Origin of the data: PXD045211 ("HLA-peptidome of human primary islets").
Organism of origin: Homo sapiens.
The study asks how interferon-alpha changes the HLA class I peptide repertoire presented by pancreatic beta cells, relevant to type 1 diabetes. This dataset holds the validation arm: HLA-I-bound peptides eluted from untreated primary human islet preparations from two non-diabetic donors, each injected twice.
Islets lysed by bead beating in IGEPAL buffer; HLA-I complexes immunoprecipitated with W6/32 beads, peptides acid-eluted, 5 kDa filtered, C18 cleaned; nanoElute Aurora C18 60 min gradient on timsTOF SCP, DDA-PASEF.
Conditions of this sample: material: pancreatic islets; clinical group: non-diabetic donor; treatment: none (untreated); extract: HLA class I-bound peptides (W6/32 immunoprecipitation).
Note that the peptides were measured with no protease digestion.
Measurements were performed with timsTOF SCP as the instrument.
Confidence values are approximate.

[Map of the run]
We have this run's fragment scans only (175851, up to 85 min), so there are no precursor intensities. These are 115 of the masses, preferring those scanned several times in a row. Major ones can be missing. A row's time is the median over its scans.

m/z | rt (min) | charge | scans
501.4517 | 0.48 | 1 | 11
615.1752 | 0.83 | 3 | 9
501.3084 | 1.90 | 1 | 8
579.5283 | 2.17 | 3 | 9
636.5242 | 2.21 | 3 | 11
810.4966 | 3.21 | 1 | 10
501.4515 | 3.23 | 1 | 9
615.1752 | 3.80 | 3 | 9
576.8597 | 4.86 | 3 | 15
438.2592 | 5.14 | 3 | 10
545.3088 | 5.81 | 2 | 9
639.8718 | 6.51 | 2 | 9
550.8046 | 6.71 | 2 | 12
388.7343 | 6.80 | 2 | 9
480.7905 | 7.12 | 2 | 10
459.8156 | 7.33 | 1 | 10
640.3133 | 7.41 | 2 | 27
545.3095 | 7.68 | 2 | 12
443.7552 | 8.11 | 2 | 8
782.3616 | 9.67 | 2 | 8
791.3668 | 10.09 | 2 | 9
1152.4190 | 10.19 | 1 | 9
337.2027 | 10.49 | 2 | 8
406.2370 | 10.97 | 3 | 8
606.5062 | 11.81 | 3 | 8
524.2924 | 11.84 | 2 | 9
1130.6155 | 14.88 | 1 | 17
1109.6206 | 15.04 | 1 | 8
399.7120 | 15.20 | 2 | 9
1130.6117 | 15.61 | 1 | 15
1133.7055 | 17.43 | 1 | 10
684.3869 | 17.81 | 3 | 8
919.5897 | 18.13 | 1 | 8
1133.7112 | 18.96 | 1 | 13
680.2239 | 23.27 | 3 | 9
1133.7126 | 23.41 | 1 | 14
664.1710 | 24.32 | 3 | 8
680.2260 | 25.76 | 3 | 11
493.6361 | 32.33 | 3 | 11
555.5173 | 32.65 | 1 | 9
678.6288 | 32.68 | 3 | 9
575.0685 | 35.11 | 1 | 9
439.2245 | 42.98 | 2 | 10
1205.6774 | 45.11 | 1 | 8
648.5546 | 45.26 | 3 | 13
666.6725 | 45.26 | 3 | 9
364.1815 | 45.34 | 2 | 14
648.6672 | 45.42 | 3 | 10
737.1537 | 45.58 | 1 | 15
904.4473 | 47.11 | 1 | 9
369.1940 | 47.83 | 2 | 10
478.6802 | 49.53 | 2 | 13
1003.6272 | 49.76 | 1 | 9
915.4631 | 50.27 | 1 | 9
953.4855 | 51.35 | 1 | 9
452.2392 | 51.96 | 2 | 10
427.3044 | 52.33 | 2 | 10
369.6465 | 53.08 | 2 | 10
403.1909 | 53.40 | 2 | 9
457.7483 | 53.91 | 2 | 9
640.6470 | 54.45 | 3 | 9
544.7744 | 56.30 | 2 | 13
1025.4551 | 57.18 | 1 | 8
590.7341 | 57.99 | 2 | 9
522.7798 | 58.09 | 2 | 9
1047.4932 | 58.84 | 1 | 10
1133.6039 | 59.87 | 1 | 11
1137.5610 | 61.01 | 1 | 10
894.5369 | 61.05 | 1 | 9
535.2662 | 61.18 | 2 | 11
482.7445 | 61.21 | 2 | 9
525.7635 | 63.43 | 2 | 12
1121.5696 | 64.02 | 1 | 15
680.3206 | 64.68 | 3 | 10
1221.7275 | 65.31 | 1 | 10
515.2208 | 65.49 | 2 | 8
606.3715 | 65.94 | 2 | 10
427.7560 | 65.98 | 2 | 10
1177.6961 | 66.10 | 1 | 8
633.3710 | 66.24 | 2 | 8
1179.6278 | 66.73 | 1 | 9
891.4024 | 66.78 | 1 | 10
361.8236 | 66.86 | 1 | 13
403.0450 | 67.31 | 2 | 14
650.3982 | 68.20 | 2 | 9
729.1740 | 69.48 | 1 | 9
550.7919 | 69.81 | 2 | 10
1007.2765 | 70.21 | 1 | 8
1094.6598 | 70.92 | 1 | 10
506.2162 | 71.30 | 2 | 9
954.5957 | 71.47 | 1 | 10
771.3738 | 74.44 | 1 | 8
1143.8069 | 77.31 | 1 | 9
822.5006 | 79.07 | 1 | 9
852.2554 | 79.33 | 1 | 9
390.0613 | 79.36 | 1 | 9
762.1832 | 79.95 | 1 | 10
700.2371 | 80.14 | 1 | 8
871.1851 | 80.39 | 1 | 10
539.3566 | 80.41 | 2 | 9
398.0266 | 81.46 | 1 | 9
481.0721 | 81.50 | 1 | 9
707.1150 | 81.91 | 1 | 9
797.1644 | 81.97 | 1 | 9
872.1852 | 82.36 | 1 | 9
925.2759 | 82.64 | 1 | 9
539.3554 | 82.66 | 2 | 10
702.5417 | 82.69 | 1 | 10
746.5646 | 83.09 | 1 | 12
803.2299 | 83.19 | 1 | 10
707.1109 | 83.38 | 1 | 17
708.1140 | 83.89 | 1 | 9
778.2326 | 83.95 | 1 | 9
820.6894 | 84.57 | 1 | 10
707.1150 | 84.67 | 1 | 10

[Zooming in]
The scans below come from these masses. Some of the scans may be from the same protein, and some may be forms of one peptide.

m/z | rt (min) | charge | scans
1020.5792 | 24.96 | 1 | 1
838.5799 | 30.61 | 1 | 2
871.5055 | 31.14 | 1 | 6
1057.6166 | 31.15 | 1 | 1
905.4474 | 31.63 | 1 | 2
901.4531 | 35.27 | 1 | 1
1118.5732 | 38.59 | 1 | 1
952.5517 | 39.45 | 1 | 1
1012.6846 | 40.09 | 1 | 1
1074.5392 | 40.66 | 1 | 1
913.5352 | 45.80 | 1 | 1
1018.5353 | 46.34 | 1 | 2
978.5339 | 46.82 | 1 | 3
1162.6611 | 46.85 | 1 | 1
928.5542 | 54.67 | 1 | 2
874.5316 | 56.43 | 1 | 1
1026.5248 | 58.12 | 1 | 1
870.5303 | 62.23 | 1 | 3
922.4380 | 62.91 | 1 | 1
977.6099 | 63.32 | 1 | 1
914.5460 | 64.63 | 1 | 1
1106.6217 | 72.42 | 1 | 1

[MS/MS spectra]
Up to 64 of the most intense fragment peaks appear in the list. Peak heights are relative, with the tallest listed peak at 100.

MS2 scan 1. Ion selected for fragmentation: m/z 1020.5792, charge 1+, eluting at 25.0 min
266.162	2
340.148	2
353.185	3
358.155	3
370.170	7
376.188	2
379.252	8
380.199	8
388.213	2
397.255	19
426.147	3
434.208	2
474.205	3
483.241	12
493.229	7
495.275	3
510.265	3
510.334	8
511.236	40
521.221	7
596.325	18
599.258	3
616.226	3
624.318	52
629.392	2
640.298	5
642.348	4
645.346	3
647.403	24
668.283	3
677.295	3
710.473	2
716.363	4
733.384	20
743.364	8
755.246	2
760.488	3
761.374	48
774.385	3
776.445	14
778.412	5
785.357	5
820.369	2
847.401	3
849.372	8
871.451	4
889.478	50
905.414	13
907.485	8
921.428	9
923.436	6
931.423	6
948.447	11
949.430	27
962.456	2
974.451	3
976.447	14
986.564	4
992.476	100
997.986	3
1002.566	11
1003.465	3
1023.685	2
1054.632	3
Assignments:
| m/z | ion |
|---|---|
| 397.255 | y3+ +HKL |
| 510.334 | y4+ +I |
| 647.403 | y5+ +H |
| 776.445 | y6+ +E |
| 907.485 | y7+ +M |
| 511.236 | b4+ |
| 624.318 | b5+ +I |
| 761.374 | b6+ +H |
| 889.478 | b7+ +K |
| 379.252 | y3-H2O+ |
| 493.229 | b4-H2O+ |
| 743.364 | b6-H2O+ |
| 871.451 | b7-H2O+ |
| 483.241 | a4+ |
| 596.325 | a5+ |
| 733.384 | a6+ |
| 1002.566 | parent-H2O+ |
| 266.162 | int(HK) |
| 380.199 | int(EHI) |
| 388.213 | int(HIH) |
Candidates, best first: {"LMEHIHKL": 0.99}
Protein: Large ribosomal subunit protein eL19 (RPL19, P84098)

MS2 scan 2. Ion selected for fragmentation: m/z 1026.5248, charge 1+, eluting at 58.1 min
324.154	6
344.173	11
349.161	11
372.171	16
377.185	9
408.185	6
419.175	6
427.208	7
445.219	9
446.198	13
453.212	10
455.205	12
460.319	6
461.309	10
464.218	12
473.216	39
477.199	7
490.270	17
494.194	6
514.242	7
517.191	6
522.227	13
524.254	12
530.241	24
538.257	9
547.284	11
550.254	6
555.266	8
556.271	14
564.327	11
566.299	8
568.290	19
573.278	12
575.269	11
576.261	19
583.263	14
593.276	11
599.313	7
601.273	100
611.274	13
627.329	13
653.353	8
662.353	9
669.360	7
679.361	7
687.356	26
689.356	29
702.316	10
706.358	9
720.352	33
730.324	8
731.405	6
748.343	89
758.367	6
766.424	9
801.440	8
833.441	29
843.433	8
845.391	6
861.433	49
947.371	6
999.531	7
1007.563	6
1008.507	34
Assignments:
| m/z | ion |
|---|---|
| 372.171 | b3+ +HSF |
| 473.216 | b4+ +T |
| 530.241 | b5+ +G |
| 601.273 | b6+ +A |
| 748.343 | b7+ +F |
| 861.433 | b8+ +L |
| 455.205 | b4-H2O+ |
| 583.263 | b6-H2O+ |
| 730.324 | b7-H2O+ |
| 843.433 | b8-H2O+ |
| 344.173 | a3+ |
| 445.219 | a4+ |
| 573.278 | a6+ |
| 720.352 | a7+ |
| 833.441 | a8+ |
| 1008.507 | parent-H2O+ |
| 377.185 | int(FTGA) |
Candidates, best first: {"HSFTGAFLF": 0.99}
Protein: Inward rectifier potassium channel 16 (KCNJ16, Q9NPI9)

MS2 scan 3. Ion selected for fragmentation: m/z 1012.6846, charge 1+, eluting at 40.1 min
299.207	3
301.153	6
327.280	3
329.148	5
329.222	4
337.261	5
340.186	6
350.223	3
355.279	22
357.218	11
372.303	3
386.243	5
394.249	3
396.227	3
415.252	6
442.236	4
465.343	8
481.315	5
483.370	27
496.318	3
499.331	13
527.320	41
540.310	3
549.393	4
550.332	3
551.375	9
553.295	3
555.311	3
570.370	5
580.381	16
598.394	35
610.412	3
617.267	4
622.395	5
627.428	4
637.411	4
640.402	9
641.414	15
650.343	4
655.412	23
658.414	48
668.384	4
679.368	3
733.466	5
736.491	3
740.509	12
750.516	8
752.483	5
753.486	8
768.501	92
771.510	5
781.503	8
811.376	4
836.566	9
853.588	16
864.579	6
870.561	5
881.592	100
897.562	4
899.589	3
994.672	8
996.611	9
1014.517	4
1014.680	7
Assignments:
| m/z | ion |
|---|---|
| 658.414 | y6+ |
| 771.510 | y7+ +I |
| 355.279 | b3+ +KLI |
| 483.370 | b4+ +K |
| 598.394 | b5+ +D |
| 655.412 | b6+ +G |
| 768.501 | b7+ +L |
| 881.592 | b8+ +I |
| 640.402 | y6-H2O+ |
| 753.486 | y7-H2O+ |
| 465.343 | b4-H2O+ |
| 580.381 | b5-H2O+ |
| 637.411 | b6-H2O+ |
| 750.516 | b7-H2O+ |
| 864.579 | b8-NH3+ |
| 327.280 | a3+ |
| 627.428 | a6+ |
| 740.509 | a7+ |
| 853.588 | a8+ |
| 994.672 | parent-H2O+ |
| 301.153 | int(KDG) |
| 357.218 | int(IKD) |
Candidates, best first: {"KLIKDGLII": 0.99}
Protein: Large ribosomal subunit protein eL19 (RPL19, P84098)

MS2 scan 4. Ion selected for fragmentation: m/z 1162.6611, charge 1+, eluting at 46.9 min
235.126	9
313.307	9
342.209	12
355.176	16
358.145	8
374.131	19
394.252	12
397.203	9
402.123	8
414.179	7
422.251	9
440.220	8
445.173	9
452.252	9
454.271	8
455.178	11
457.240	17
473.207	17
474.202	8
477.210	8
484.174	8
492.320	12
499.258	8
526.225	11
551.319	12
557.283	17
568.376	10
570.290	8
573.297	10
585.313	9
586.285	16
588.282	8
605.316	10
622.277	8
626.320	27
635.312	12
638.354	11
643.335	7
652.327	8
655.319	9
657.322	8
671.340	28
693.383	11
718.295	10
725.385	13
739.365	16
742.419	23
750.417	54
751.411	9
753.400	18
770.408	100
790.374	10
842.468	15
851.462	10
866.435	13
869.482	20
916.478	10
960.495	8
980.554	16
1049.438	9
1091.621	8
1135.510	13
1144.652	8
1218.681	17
Assignments:
| m/z | ion |
|---|---|
| 492.320 | y4+ |
| 693.383 | y6+ +SN |
| 750.417 | y7+ +G |
| 1091.621 | y10+ +LLD |
| 557.283 | b6+ |
| 671.340 | b7+ +N |
| 770.408 | b8+ +V |
| 869.482 | b9+ +V |
| 452.252 | b5-H2O+ |
| 753.400 | b8-NH3+ |
| 851.462 | b9-H2O+ |
| 643.335 | a7+ |
| 742.419 | a8+ |
| 1144.652 | parent-H2O+ |
| 342.209 | int(LLD) |
| 374.131 | int(DGSN) |
| 751.411 | y7+ iso1 |
Candidates, best first: {"ALLDGSNVVFK": 0.99}
Protein: Prefoldin subunit 6 (PFDN6, O15212)

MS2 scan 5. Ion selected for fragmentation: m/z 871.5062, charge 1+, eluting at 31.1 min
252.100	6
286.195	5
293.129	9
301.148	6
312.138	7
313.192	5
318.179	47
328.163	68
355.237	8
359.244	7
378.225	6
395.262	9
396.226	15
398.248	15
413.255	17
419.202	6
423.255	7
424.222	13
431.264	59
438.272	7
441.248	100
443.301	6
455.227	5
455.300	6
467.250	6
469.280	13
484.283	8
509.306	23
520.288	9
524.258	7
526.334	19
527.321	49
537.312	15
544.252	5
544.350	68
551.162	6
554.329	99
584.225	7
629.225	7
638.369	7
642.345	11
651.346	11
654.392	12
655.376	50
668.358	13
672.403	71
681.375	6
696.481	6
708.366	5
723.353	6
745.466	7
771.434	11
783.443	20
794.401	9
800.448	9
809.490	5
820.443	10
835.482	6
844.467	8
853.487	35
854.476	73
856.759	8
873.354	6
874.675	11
Assignments:
| m/z | ion |
|---|---|
| 318.179 | y3+ +NGK |
| 431.264 | y4+ +L |
| 544.350 | y5+ +L |
| 672.403 | y6+ +Q |
| 800.448 | y7+ +Q |
| 328.163 | b3+ +AQQ |
| 441.248 | b4+ +L |
| 554.329 | b5+ +L |
| 668.358 | b6+ +N |
| 413.255 | y4-H2O+ |
| 527.321 | y5-NH3+ |
| 655.376 | y6-NH3+ |
| 783.443 | y7-NH3+ |
| 424.222 | b4-NH3+ |
| 537.312 | b5-NH3+ |
| 651.346 | b6-NH3+ |
| 708.366 | b7-NH3+ |
| 526.334 | a5+ |
| 853.487 | parent-H2O+ |
| 854.476 | parent-NH3+ |
| 355.237 | int(QLL) |
| 398.248 | int(LLNG) |
| 469.280 | int(QLLN) |
Candidates, best first: {"AQQLLNGK": 0.99}
Protein: Lysine-specific demethylase 5B (KDM5B, Q9UGL1)

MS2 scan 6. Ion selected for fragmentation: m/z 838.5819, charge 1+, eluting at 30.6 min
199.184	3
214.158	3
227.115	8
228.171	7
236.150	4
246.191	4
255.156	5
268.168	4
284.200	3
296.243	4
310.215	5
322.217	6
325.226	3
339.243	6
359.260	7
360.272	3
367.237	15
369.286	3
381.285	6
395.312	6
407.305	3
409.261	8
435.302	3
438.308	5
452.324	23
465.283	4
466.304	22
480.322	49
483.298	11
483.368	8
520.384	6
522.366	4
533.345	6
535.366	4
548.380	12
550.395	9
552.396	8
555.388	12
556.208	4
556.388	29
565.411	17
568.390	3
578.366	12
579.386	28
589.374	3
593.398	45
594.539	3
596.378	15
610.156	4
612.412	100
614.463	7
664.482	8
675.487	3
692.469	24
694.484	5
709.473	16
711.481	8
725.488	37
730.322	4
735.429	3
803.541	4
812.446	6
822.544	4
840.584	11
Assignments:
| m/z | ion |
|---|---|
| 246.191 | y2+ +VK |
| 359.260 | y3+ +L |
| 555.388 | y5+ +PV |
| 612.412 | y6+ +G |
| 725.488 | y7+ +L |
| 284.200 | b3+ +LLG |
| 480.322 | b5+ +PV |
| 593.398 | b6+ +L |
| 692.469 | b7+ +V |
| 228.171 | y2-H2O+ |
| 199.184 | a2+ |
| 452.324 | a5+ |
| 565.411 | a6+ |
| 664.482 | a7+ |
| 268.168 | int(LGP) |
| 310.215 | int(PVL) |
| 367.237 | int(LGPV) |
Candidates, best first: {"LLGPVLVK": 0.99}
Protein: Prefoldin subunit 6 (PFDN6, O15212)

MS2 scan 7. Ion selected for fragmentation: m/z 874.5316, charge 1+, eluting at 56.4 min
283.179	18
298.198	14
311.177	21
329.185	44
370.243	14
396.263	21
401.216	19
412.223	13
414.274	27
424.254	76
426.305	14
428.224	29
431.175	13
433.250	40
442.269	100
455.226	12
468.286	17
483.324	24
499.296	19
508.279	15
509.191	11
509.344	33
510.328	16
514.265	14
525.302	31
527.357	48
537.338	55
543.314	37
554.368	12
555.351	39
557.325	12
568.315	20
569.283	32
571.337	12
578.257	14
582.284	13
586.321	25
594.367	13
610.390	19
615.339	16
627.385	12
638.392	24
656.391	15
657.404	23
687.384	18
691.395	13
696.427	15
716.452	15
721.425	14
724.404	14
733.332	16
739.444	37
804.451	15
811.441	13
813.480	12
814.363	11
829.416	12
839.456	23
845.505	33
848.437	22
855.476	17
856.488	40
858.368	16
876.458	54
Assignments:
| m/z | ion |
|---|---|
| 433.250 | y4+ |
| 716.452 | y7+ +LGI |
| 329.185 | b4+ |
| 442.269 | b5+ +I |
| 555.351 | b6+ +I |
| 656.391 | b7+ +T |
| 311.177 | b4-H2O+ |
| 424.254 | b5-H2O+ |
| 537.338 | b6-H2O+ |
| 638.392 | b7-H2O+ |
| 739.444 | b8-H2O+ |
| 414.274 | a5+ |
| 527.357 | a6+ |
| 856.488 | parent-H2O+ |
Candidates, best first: {"GTLGIITTV": 0.70, "GGITLLTLS": 0.20}
Another sequence also explains some of the peaks.
Protein: D-2-hydroxyglutarate dehydrogenase, mitochondrial (D2HGDH, Q8N465), if the peptide is right

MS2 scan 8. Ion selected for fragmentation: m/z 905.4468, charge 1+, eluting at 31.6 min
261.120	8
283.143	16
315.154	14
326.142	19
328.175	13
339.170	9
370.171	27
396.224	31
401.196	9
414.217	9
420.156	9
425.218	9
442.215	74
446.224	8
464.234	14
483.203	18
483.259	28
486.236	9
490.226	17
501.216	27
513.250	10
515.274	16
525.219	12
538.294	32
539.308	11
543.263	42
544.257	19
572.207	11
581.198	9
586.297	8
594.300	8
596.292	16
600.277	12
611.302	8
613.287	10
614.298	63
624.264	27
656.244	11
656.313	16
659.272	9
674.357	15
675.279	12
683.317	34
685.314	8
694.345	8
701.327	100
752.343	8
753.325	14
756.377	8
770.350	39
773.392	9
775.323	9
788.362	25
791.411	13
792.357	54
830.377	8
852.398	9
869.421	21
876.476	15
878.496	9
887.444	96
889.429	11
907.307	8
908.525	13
Assignments:
| m/z | ion |
|---|---|
| 464.234 | y5+ |
| 694.345 | y7+ +MV |
| 791.411 | y8+ +P |
| 442.215 | b4+ |
| 543.263 | b5+ +T |
| 600.277 | b6+ +G |
| 701.327 | b7+ +T |
| 788.362 | b8+ +S |
| 446.224 | y5-H2O+ |
| 773.392 | y8-H2O+ |
| 683.317 | b7-H2O+ |
| 770.350 | b8-H2O+ |
| 315.154 | a3+ |
| 414.217 | a4+ |
| 887.444 | parent-H2O+ |
| 328.175 | int(PMV) |
| 486.236 | int(PMVTG) |
| 544.257 | b5+ iso1 |
Candidates, best first: {"NPMVTGTSV": 0.99}
Protein: Proteasome subunit beta type-4 (PSMB4, P28070)

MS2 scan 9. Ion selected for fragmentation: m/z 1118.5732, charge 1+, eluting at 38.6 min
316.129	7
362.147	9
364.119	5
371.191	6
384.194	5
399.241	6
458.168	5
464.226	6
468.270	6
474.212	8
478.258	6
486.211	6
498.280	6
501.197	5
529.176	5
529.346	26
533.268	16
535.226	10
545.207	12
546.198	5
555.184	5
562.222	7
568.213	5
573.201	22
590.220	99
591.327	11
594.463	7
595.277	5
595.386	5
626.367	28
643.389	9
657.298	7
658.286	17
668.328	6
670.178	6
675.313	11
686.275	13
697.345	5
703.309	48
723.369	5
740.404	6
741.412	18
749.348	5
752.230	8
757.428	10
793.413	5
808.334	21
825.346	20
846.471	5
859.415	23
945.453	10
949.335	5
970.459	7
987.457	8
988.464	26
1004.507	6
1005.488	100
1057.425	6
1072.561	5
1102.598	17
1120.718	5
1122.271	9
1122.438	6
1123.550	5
Assignments:
| m/z | ion |
|---|---|
| 529.346 | y4+ |
| 643.389 | y5+ +N |
| 757.428 | y6+ +N |
| 362.147 | b3+ +(pyro)-QYS |
| 590.220 | b5+ +NN |
| 703.309 | b6+ +I |
| 859.415 | b7+ +R |
| 987.457 | b8+ +Q |
| 626.367 | y5-NH3+ |
| 740.404 | y6-NH3+ |
| 458.168 | b4-H2O+ |
| 573.201 | b5-NH3+ |
| 686.275 | b6-NH3+ |
| 970.459 | b8-NH3+ |
| 562.222 | a5+ |
| 675.313 | a6+ |
| 316.129 | int(SNN) |
| 498.280 | int(NNIR) |
Candidates, best first: {"(pyro)-QYSNNIRQL": 0.99}
Protein: Ubiquitin-like modifier-activating enzyme 1 (UBA1, P22314)

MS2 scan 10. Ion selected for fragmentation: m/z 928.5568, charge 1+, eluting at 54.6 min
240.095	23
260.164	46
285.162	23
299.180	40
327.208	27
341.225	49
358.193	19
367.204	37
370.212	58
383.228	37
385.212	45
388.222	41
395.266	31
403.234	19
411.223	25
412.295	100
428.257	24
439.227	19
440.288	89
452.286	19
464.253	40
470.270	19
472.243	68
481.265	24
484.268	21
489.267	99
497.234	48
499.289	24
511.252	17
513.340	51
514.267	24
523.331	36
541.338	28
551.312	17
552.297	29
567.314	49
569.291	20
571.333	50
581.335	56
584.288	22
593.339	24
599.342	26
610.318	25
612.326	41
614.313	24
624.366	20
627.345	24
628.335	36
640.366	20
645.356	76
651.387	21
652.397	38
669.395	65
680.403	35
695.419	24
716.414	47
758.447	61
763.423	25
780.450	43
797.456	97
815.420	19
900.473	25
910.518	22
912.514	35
Assignments:
| m/z | ion |
|---|---|
| 260.164 | y2+ +QL |
| 388.222 | y3+ +Q |
| 489.267 | y4+ +T |
| 645.356 | y6+ +GV |
| 758.447 | y7+ +L |
| 341.225 | b4+ |
| 440.288 | b5+ +V |
| 541.338 | b6+ +T |
| 669.395 | b7+ +Q |
| 797.456 | b8+ +Q |
| 370.212 | y3-H2O+ |
| 472.243 | y4-NH3+ |
| 627.345 | y6-H2O+ |
| 628.335 | y6-NH3+ |
| 523.331 | b6-H2O+ |
| 651.387 | b7-H2O+ |
| 412.295 | a5+ |
| 513.340 | a6+ |
Candidates, best first: {"GLLGVTQQL": 0.99}
Protein: Protein ILRUN (ILRUN, Q9H6K1)

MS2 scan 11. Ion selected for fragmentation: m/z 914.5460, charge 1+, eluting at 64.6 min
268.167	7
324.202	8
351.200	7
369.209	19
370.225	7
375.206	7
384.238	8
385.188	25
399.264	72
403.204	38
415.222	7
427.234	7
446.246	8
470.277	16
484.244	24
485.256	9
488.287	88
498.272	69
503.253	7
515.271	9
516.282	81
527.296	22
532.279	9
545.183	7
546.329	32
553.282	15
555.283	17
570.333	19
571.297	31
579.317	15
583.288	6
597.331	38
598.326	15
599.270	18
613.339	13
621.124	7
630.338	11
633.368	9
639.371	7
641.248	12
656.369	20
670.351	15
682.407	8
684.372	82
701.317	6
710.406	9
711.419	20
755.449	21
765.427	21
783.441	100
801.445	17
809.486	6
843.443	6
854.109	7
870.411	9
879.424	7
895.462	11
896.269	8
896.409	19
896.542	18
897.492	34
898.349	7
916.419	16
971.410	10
Assignments:
| m/z | ion |
|---|---|
| 399.264 | y4+ |
| 546.329 | y5+ +F |
| 633.368 | y6+ +S |
| 801.445 | y8+ +PA |
| 369.209 | b4+ |
| 516.282 | b5+ +F |
| 613.339 | b6+ +P |
| 684.372 | b7+ +A |
| 783.441 | b8+ +V |
| 351.200 | b4-H2O+ |
| 498.272 | b5-H2O+ |
| 765.427 | b8-H2O+ |
| 488.287 | a5+ |
| 656.369 | a7+ |
| 755.449 | a8+ |
| 896.542 | parent-H2O+ |
| 897.492 | parent-NH3+ |
| 268.167 | int(PAV) |
| 403.204 | int(PASF) |
Candidates, best first: {"LPASFPAVL": 0.99}
Protein: Bcl-2-modifying factor (BMF, Q96LC9)

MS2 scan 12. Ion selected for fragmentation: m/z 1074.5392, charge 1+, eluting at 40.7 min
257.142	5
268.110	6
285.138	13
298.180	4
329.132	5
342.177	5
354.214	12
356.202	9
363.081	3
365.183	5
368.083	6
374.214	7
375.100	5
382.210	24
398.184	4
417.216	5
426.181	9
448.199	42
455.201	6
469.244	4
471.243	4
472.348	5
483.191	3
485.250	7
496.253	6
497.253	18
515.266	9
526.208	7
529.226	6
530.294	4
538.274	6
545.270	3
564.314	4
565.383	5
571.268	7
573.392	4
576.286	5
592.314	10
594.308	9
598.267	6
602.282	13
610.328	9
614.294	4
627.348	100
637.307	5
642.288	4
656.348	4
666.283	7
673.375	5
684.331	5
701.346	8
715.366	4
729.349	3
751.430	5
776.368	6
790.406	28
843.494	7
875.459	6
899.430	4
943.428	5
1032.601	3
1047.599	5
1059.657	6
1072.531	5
Assignments:
| m/z | ion |
|---|---|
| 374.214 | y3+ +QNL |
| 530.294 | y5+ +GV |
| 627.348 | y6+ +P |
| 790.406 | y7+ +Y |
| 285.138 | b2+ +FH |
| 448.199 | b3+ +Y |
| 545.270 | b4+ +P |
| 602.282 | b5+ +G |
| 701.346 | b6+ +V |
| 943.428 | b8+ +QN |
| 610.328 | y6-NH3+ |
| 257.142 | a2+ |
| 342.177 | int(VQN) |
| 382.210 | int(PGVQ) |
| 398.184 | int(HYP) |
| 417.216 | int(YPGV) |
| 455.201 | int(HYPG) |
| 496.253 | int(PGVQN) |
Candidates, best first: {"FHYPGVQNL": 0.99}
Protein: WD repeat-containing protein 47 (WDR47, O94967)

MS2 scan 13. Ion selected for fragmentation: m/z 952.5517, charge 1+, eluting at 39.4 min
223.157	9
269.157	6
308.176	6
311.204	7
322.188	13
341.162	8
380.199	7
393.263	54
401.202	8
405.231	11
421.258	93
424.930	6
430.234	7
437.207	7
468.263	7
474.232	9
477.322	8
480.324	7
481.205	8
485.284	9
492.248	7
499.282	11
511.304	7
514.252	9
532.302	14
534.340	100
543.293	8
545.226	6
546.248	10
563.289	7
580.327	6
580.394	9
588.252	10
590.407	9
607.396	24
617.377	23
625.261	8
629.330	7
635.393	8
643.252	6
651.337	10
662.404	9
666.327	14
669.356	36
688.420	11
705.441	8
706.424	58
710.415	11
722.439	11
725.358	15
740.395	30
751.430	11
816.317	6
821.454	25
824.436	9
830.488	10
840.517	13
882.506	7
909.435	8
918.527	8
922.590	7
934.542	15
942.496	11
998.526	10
Assignments:
| m/z | ion |
|---|---|
| 532.302 | y5+ |
| 669.356 | y6+ +H |
| 740.395 | y7+ +A |
| 421.258 | b4+ |
| 534.340 | b5+ +I |
| 635.393 | b6+ +T |
| 706.424 | b7+ +A |
| 821.454 | b8+ +D |
| 401.202 | y4-H2O+ |
| 651.337 | y6-H2O+ |
| 617.377 | b6-H2O+ |
| 688.420 | b7-H2O+ |
| 393.263 | a4+ |
| 607.396 | a6+ |
| 934.542 | parent-H2O+ |
| 322.188 | int(LAH) |
Candidates, best first: {"VLAHITADI": 0.99}
Protein: Lysine-specific demethylase 5B (KDM5B, Q9UGL1)

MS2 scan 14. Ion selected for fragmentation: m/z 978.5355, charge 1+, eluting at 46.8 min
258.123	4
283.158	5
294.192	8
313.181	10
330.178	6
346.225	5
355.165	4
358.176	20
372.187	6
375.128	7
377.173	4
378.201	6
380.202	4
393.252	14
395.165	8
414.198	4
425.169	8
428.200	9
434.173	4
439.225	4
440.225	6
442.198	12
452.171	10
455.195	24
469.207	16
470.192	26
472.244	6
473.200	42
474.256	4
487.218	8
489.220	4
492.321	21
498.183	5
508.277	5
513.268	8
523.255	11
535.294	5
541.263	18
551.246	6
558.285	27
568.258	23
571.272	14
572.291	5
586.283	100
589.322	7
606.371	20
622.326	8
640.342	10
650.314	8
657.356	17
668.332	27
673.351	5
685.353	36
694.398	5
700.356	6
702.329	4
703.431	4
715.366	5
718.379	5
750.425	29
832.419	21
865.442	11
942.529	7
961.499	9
Compared with scan 4, this peptide measures about 184.13 Da lighter. Recurring here: scan 4's y4+ and y7+. Moved by the same mass: scan 4's b7+ to 487.218 (b5+ here), b8+ to 586.283 (b6+ here), b9+ to 685.353 (b7+ here).
Assignments:
| m/z | ion |
|---|---|
| 294.192 | y2+ +FK |
| 393.252 | y3+ +V |
| 492.321 | y4+ +V |
| 606.371 | y5+ +N |
| 750.425 | y7+ +GS |
| 865.442 | y8+ +D |
| 487.218 | b5+ |
| 586.283 | b6+ +V |
| 685.353 | b7+ +V |
| 832.419 | b8+ +F |
| 589.322 | y5-NH3+ |
| 355.165 | b4-H2O+ |
| 469.207 | b5-H2O+ |
| 470.192 | b5-NH3+ |
| 568.258 | b6-H2O+ |
| 668.332 | b7-NH3+ |
| 558.285 | a6+ |
| 657.356 | a7+ |
| 961.499 | parent-NH3+ |
| 358.176 | int(GSNV) |
Candidates, best first: {"LDGSNVVFK": 0.99}
Protein: Prefoldin subunit 6 (PFDN6, O15212)

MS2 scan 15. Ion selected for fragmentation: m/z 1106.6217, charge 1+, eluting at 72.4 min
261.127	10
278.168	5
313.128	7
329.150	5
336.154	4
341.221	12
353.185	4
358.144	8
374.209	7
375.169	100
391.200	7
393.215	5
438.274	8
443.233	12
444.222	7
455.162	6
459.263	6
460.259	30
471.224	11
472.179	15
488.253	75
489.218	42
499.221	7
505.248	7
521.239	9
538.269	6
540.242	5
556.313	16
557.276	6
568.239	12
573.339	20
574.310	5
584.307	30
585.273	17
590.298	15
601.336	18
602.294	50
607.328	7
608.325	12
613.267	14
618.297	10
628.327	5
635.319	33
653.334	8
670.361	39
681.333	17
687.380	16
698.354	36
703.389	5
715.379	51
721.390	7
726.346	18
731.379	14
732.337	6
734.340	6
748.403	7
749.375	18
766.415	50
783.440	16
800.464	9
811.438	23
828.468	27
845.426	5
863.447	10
Assignments:
| m/z | ion |
|---|---|
| 766.415 | y6+ |
| 341.221 | b3+ +ILN |
| 438.274 | b4+ +P |
| 601.336 | b5+ +Y |
| 715.379 | b6+ +N |
| 828.468 | b7+ +L |
| 863.447 | y7-NH3+ |
| 584.307 | b5-NH3+ |
| 698.354 | b6-NH3+ |
| 811.438 | b7-NH3+ |
| 573.339 | a5+ |
| 687.380 | a6+ |
| 800.464 | a7+ |
| 375.169 | int(NPY) |
| 391.200 | int(YNL) |
| 488.253 | int(LNPY) |
| 489.218 | int(NPYN) |
| 538.269 | int(YNLF) |
| 635.319 | int(PYNLF) |
Candidates, best first: {"ILNPYNLFL": 0.99}
Protein: Lysine-specific demethylase 5B (KDM5B, Q9UGL1)

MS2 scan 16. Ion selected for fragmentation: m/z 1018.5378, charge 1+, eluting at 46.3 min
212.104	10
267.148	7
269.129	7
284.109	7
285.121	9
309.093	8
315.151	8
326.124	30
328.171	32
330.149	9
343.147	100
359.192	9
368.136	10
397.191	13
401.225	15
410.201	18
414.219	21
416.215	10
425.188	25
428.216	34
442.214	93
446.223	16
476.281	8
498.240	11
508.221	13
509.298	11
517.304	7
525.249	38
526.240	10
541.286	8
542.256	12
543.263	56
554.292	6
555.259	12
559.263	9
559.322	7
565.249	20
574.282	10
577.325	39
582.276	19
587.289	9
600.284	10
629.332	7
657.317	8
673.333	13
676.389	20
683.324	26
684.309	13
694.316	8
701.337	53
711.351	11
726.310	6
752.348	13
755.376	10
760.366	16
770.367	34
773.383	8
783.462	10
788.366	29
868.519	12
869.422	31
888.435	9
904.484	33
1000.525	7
Relative to scan 8, this peptide measures about 113.09 Da heavier. Recurring here: scan 8's b4+, b5+, b6+, b7+ and b8+. Moved by the same mass: that scan's y5+ to 577.325 (y6+ here), y8+ to 904.484 (y9+ here).
Assignments:
| m/z | ion |
|---|---|
| 476.281 | y5+ |
| 577.325 | y6+ +T |
| 676.389 | y7+ +V |
| 904.484 | y9+ +PM |
| 212.104 | b2+ +NP |
| 343.147 | b3+ +M |
| 442.214 | b4+ +V |
| 543.263 | b5+ +T |
| 600.284 | b6+ +G |
| 701.337 | b7+ +T |
| 788.366 | b8+ +S |
| 559.322 | y6-H2O+ |
| 525.249 | b5-H2O+ |
| 526.240 | b5-NH3+ |
| 582.276 | b6-H2O+ |
| 683.324 | b7-H2O+ |
| 684.309 | b7-NH3+ |
| 770.367 | b8-H2O+ |
| 869.422 | b9-H2O+ |
| 315.151 | a3+ |
| 414.219 | a4+ |
| 673.333 | a7+ |
| 760.366 | a8+ |
| 1000.525 | parent-H2O+ |
| 328.171 | int(PMV) |
| 359.192 | int(VTGT) |
| 587.289 | int(PMVTGT) |
Candidates, best first: {"NPMVTGTSVL": 0.99}
Protein: Proteasome subunit beta type-4 (PSMB4, P28070)

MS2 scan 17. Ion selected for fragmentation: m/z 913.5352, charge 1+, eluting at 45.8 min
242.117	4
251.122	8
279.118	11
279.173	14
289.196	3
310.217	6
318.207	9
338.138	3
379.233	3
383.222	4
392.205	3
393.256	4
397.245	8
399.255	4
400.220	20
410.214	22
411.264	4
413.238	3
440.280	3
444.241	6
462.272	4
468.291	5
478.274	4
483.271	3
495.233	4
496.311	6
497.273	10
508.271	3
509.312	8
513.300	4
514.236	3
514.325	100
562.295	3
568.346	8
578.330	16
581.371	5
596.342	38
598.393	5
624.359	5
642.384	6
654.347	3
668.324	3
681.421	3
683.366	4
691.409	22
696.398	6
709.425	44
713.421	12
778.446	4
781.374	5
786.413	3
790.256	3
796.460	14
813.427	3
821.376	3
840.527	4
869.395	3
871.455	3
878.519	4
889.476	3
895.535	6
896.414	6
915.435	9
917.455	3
Assignments:
| m/z | ion |
|---|---|
| 318.207 | y3+ +LSV |
| 514.325 | y5+ +PV |
| 642.384 | y6+ +Q |
| 713.421 | y7+ +A |
| 400.220 | b4+ |
| 497.273 | b5+ +P |
| 596.342 | b6+ +V |
| 709.425 | b7+ +L |
| 796.460 | b8+ +S |
| 399.255 | y4-H2O+ |
| 496.311 | y5-H2O+ |
| 696.398 | y7-NH3+ |
| 578.330 | b6-H2O+ |
| 691.409 | b7-H2O+ |
| 778.446 | b8-H2O+ |
| 568.346 | a6+ |
| 895.535 | parent-H2O+ |
| 310.217 | int(PVL) |
| 397.245 | int(PVLS) |
Candidates, best first: {"TVAQPVLSV": 0.99}
Protein: Proton-coupled zinc antiporter SLC30A2 (SLC30A2, Q9BRI3)

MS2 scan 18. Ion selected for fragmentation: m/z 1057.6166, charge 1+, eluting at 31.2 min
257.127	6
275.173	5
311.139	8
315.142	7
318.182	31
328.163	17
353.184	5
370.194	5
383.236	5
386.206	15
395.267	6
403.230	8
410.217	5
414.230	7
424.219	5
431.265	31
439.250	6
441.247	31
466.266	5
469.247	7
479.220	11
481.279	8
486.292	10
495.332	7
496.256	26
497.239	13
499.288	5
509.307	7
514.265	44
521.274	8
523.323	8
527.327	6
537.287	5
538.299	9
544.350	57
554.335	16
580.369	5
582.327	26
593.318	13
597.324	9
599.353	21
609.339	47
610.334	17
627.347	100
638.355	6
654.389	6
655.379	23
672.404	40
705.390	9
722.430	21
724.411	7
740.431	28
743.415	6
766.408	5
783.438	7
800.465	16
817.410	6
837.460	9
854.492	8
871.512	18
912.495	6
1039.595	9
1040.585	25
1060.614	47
Against scan 5, the neutral mass is about 186.11 Da heavier. Recurring here: that scan's y3+, y4+, y5+, y6+ and y7+. Shifted by that mass: that scan's b3+ to 514.265 (b5+ here), b4+ to 627.347 (b6+ here), b5+ to 740.431 (b7+ here).
Assignments:
| m/z | ion |
|---|---|
| 318.182 | y3+ +NGK |
| 431.265 | y4+ +L |
| 544.350 | y5+ +L |
| 672.404 | y6+ +Q |
| 800.465 | y7+ +Q |
| 871.512 | y8+ +A |
| 386.206 | b4+ |
| 514.265 | b5+ +Q |
| 627.347 | b6+ +L |
| 740.431 | b7+ +L |
| 854.492 | b8+ +N |
| 527.327 | y5-NH3+ |
| 655.379 | y6-NH3+ |
| 783.438 | y7-NH3+ |
| 496.256 | b5-H2O+ |
| 497.239 | b5-NH3+ |
| 609.339 | b6-H2O+ |
| 610.334 | b6-NH3+ |
| 722.430 | b7-H2O+ |
| 837.460 | b8-NH3+ |
| 599.353 | a6+ |
| 1039.595 | parent-H2O+ |
| 1040.585 | parent-NH3+ |
| 257.127 | int(QQ) |
| 328.163 | int(AQQ) |
| 441.247 | int(AQQL) |
Candidates, best first: {"SVAQQLLNGK": 0.99}
Protein: Lysine-specific demethylase 5B (KDM5B, Q9UGL1)

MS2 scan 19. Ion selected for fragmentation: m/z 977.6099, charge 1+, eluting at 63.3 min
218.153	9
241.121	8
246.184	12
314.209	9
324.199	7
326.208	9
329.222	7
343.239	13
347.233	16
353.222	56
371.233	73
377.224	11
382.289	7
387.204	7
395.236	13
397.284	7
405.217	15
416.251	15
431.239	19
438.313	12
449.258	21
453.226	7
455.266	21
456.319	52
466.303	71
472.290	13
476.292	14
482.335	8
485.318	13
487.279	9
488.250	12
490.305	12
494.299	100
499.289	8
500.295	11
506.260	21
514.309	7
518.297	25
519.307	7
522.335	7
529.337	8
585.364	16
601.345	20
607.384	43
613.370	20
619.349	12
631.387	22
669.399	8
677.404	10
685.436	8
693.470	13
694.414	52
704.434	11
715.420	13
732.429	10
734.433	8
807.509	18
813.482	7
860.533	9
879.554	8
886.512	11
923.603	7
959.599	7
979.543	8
Assignments:
| m/z | ion |
|---|---|
| 246.184 | y2+ +KV |
| 347.233 | y3+ +T |
| 494.299 | y4+ +F |
| 607.384 | y5+ +I |
| 694.414 | y6+ +S |
| 807.509 | y7+ +L |
| 371.233 | b4+ |
| 631.387 | b6+ +IF |
| 732.429 | b7+ +T |
| 860.533 | b8+ +K |
| 329.222 | y3-H2O+ |
| 476.292 | y4-H2O+ |
| 677.404 | y6-NH3+ |
| 353.222 | b4-H2O+ |
| 466.303 | b5-H2O+ |
| 613.370 | b6-H2O+ |
| 343.239 | a4+ |
| 704.434 | a7+ |
| 959.599 | parent-H2O+ |
| 314.209 | int(LLS) |
| 377.224 | int(FTK) |
| 490.305 | int(IFTK) |
Candidates, best first: {"GLLSIFTKV": 0.99}
Protein: tRNA (32-2'-O)-methyltransferase regulator THADA (THADA, Q6YHU6)

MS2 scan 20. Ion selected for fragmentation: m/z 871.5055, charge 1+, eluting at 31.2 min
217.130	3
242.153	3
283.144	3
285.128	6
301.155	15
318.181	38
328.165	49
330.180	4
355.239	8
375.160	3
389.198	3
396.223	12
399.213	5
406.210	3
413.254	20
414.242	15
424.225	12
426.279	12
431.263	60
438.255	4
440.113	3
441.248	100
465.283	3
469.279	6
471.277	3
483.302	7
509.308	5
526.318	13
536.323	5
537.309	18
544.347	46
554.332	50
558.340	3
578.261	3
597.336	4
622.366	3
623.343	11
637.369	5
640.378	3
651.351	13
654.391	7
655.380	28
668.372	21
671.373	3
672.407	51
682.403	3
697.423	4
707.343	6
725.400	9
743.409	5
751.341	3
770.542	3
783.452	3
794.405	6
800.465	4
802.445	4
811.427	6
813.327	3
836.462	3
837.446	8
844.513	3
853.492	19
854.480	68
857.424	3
Same precursor as scan 5 and at about the same time. Shared peaks include that scan's b4+, b5+, b6+, y3+, y4+, y5+, y6+ and y7+.
Assignments:
| m/z | ion |
|---|---|
| 318.181 | y3+ +NGK |
| 431.263 | y4+ +L |
| 544.347 | y5+ +L |
| 672.407 | y6+ +Q |
| 800.465 | y7+ +Q |
| 328.165 | b3+ +AQQ |
| 441.248 | b4+ +L |
| 554.332 | b5+ +L |
| 668.372 | b6+ +N |
| 725.400 | b7+ +G |
| 413.254 | y4-H2O+ |
| 655.380 | y6-NH3+ |
| 424.225 | b4-NH3+ |
| 536.323 | b5-H2O+ |
| 537.309 | b5-NH3+ |
| 651.351 | b6-NH3+ |
| 640.378 | a6+ |
| 853.492 | parent-H2O+ |
| 854.480 | parent-NH3+ |
| 242.153 | int(QL) |
| 355.239 | int(QLL) |
| 469.279 | int(QLLN) |
| 483.302 | int(QQLL) |
Candidates, best first: {"AQQLLNGK": 0.99}
Protein: Lysine-specific demethylase 5B (KDM5B, Q9UGL1)

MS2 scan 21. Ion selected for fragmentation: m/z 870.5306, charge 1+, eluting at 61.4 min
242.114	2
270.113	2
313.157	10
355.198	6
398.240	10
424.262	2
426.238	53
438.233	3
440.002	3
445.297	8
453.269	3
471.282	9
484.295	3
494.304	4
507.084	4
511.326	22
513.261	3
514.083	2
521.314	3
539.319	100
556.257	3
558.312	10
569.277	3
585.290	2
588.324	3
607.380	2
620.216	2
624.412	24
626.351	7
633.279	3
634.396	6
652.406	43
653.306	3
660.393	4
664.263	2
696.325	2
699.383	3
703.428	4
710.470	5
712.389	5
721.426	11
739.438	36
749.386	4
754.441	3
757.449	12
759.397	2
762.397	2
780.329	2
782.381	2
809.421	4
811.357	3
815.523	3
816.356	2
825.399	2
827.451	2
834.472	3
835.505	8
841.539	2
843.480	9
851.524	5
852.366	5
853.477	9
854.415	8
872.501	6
Assignments:
| m/z | ion |
|---|---|
| 445.297 | y4+ |
| 660.393 | y7+ +SGA |
| 757.449 | y8+ +P |
| 355.198 | b4+ |
| 426.238 | b5+ +A |
| 539.319 | b6+ +I |
| 652.406 | b7+ +L |
| 739.438 | b8+ +S |
| 521.314 | b6-H2O+ |
| 634.396 | b7-H2O+ |
| 721.426 | b8-H2O+ |
| 398.240 | a5+ |
| 511.326 | a6+ |
| 624.412 | a7+ |
| 242.114 | int(PSG) |
| 313.157 | int(PSGA) |
Candidates, best first: {"LPSGAILSL": 0.99}
Protein: ER membrane protein complex subunit 1 (EMC1, Q8N766)

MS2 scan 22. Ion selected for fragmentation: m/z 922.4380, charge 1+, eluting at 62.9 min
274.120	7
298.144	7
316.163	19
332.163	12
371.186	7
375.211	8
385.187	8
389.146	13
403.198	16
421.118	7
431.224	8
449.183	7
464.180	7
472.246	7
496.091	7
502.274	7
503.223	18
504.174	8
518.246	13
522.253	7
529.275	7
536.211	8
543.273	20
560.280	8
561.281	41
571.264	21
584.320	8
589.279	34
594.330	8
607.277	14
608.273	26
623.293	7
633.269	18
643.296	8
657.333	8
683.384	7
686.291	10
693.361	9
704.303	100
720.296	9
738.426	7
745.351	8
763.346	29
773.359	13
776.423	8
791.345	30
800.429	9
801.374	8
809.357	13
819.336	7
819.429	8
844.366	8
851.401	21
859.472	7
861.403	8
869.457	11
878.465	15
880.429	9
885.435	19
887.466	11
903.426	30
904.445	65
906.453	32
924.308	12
Assignments:
| m/z | ion |
|---|---|
| 607.277 | y5+ |
| 851.401 | y7+ +PF |
| 316.163 | b3+ +APF |
| 403.198 | b4+ +S |
| 589.279 | b5+ +W |
| 704.303 | b6+ +D |
| 791.345 | b7+ +S |
| 385.187 | b4-H2O+ |
| 571.264 | b5-H2O+ |
| 686.291 | b6-H2O+ |
| 561.281 | a5+ |
| 763.346 | a7+ |
| 904.445 | parent-H2O+ |
| 332.163 | int(PFS) |
| 389.146 | int(SWD) |
| 518.246 | int(PFSW) |
| 536.211 | int(FSWD) |
| 633.269 | int(PFSWD) |
| 720.296 | int(PFSWDS) |
Candidates, best first: {"APFSWDSL": 0.95}
Protein: S100P-binding protein (S100PBP, Q96BU1)

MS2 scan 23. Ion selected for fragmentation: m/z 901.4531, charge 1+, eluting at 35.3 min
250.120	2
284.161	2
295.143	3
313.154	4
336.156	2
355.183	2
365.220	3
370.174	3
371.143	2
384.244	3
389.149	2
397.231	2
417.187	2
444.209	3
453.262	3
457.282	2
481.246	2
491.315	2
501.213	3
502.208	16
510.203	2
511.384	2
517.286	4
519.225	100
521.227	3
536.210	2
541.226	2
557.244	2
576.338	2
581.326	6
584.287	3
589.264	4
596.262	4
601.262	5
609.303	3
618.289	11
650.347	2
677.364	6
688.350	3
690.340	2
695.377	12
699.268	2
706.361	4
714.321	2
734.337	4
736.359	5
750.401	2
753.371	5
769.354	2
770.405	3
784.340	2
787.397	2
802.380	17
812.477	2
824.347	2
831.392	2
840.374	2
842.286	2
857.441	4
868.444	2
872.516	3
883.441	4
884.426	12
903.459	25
Assignments:
| m/z | ion |
|---|---|
| 519.225 | y5+ |
| 618.289 | y6+ +V |
| 802.380 | y8+ +PS |
| 284.161 | b3+ +VPS |
| 581.326 | b6+ +VPT |
| 695.377 | b7+ +N |
| 501.213 | y5-H2O+ |
| 502.208 | y5-NH3+ |
| 601.262 | y6-NH3+ |
| 365.220 | b4-H2O+ |
| 677.364 | b7-H2O+ |
| 883.441 | parent-H2O+ |
| 884.426 | parent-NH3+ |
| 295.143 | int(PTN-H2O) |
| 313.154 | int(PTN) |
| 370.174 | int(PTNG) |
Candidates, best first: {"VPSVPTNGM": 0.99}
Protein: Ubiquitin-like modifier-activating enzyme 1 (UBA1, P22314)

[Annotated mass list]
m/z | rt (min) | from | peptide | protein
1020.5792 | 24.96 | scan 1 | LMEHIHKL | RPL19
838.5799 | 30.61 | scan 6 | LLGPVLVK | PFDN6
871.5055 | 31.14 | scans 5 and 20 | AQQLLNGK | KDM5B
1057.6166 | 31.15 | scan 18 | SVAQQLLNGK | KDM5B
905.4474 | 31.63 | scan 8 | NPMVTGTSV | PSMB4
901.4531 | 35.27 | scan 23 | VPSVPTNGM | UBA1
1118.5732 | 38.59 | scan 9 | (pyro)-QYSNNIRQL | UBA1
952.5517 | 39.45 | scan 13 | VLAHITADI | KDM5B
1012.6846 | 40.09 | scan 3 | KLIKDGLII | RPL19
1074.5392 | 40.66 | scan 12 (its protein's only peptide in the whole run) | FHYPGVQNL | WDR47 (rests on one peptide)
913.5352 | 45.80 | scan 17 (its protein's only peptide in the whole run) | TVAQPVLSV | SLC30A2 (rests on one peptide)
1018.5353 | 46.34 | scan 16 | NPMVTGTSVL | PSMB4
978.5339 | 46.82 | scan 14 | LDGSNVVFK | PFDN6
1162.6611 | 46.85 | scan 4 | ALLDGSNVVFK | PFDN6
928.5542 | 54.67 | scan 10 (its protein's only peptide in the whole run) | GLLGVTQQL | ILRUN (rests on one peptide)
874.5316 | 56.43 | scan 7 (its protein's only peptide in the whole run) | GTLGIITTV (uncertain) | D2HGDH, if the peptide is right (rests on one peptide)
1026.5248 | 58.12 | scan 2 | HSFTGAFLF | KCNJ16
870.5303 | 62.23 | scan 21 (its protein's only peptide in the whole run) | LPSGAILSL | EMC1 (rests on one peptide)
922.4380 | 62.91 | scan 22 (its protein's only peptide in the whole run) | APFSWDSL | S100PBP (rests on one peptide)
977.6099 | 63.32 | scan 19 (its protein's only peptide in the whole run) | GLLSIFTKV | THADA (rests on one peptide)
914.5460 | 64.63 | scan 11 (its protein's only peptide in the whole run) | LPASFPAVL | BMF (rests on one peptide)
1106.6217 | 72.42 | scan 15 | ILNPYNLFL | KDM5B

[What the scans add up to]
- Scans 1 and 3: 2 peptides of Large ribosomal subunit protein eL19 (RPL19, P84098). These scans cover residues 43-51 and 138-145 of its 196 residues.
- Scans 4, 6 and 14: 3 peptides of Prefoldin subunit 6 (PFDN6, O15212). These scans cover residues 48-66 of its 129 residues.
- Scans 5, 13, 15, 18 and 20: 4 peptides of Lysine-specific demethylase 5B (KDM5B, Q9UGL1). These scans cover residues 178-186, 471-479 and 812-821 of its 1544 residues.
- Scans 8 and 16: 2 peptides of Proteasome subunit beta type-4 (PSMB4, P28070). These scans cover residues 48-57 of its 264 residues.
- Scans 9 and 23: 2 peptides of Ubiquitin-like modifier-activating enzyme 1 (UBA1, P22314). These scans cover residues 33-41 and 717-725 of its 1058 residues.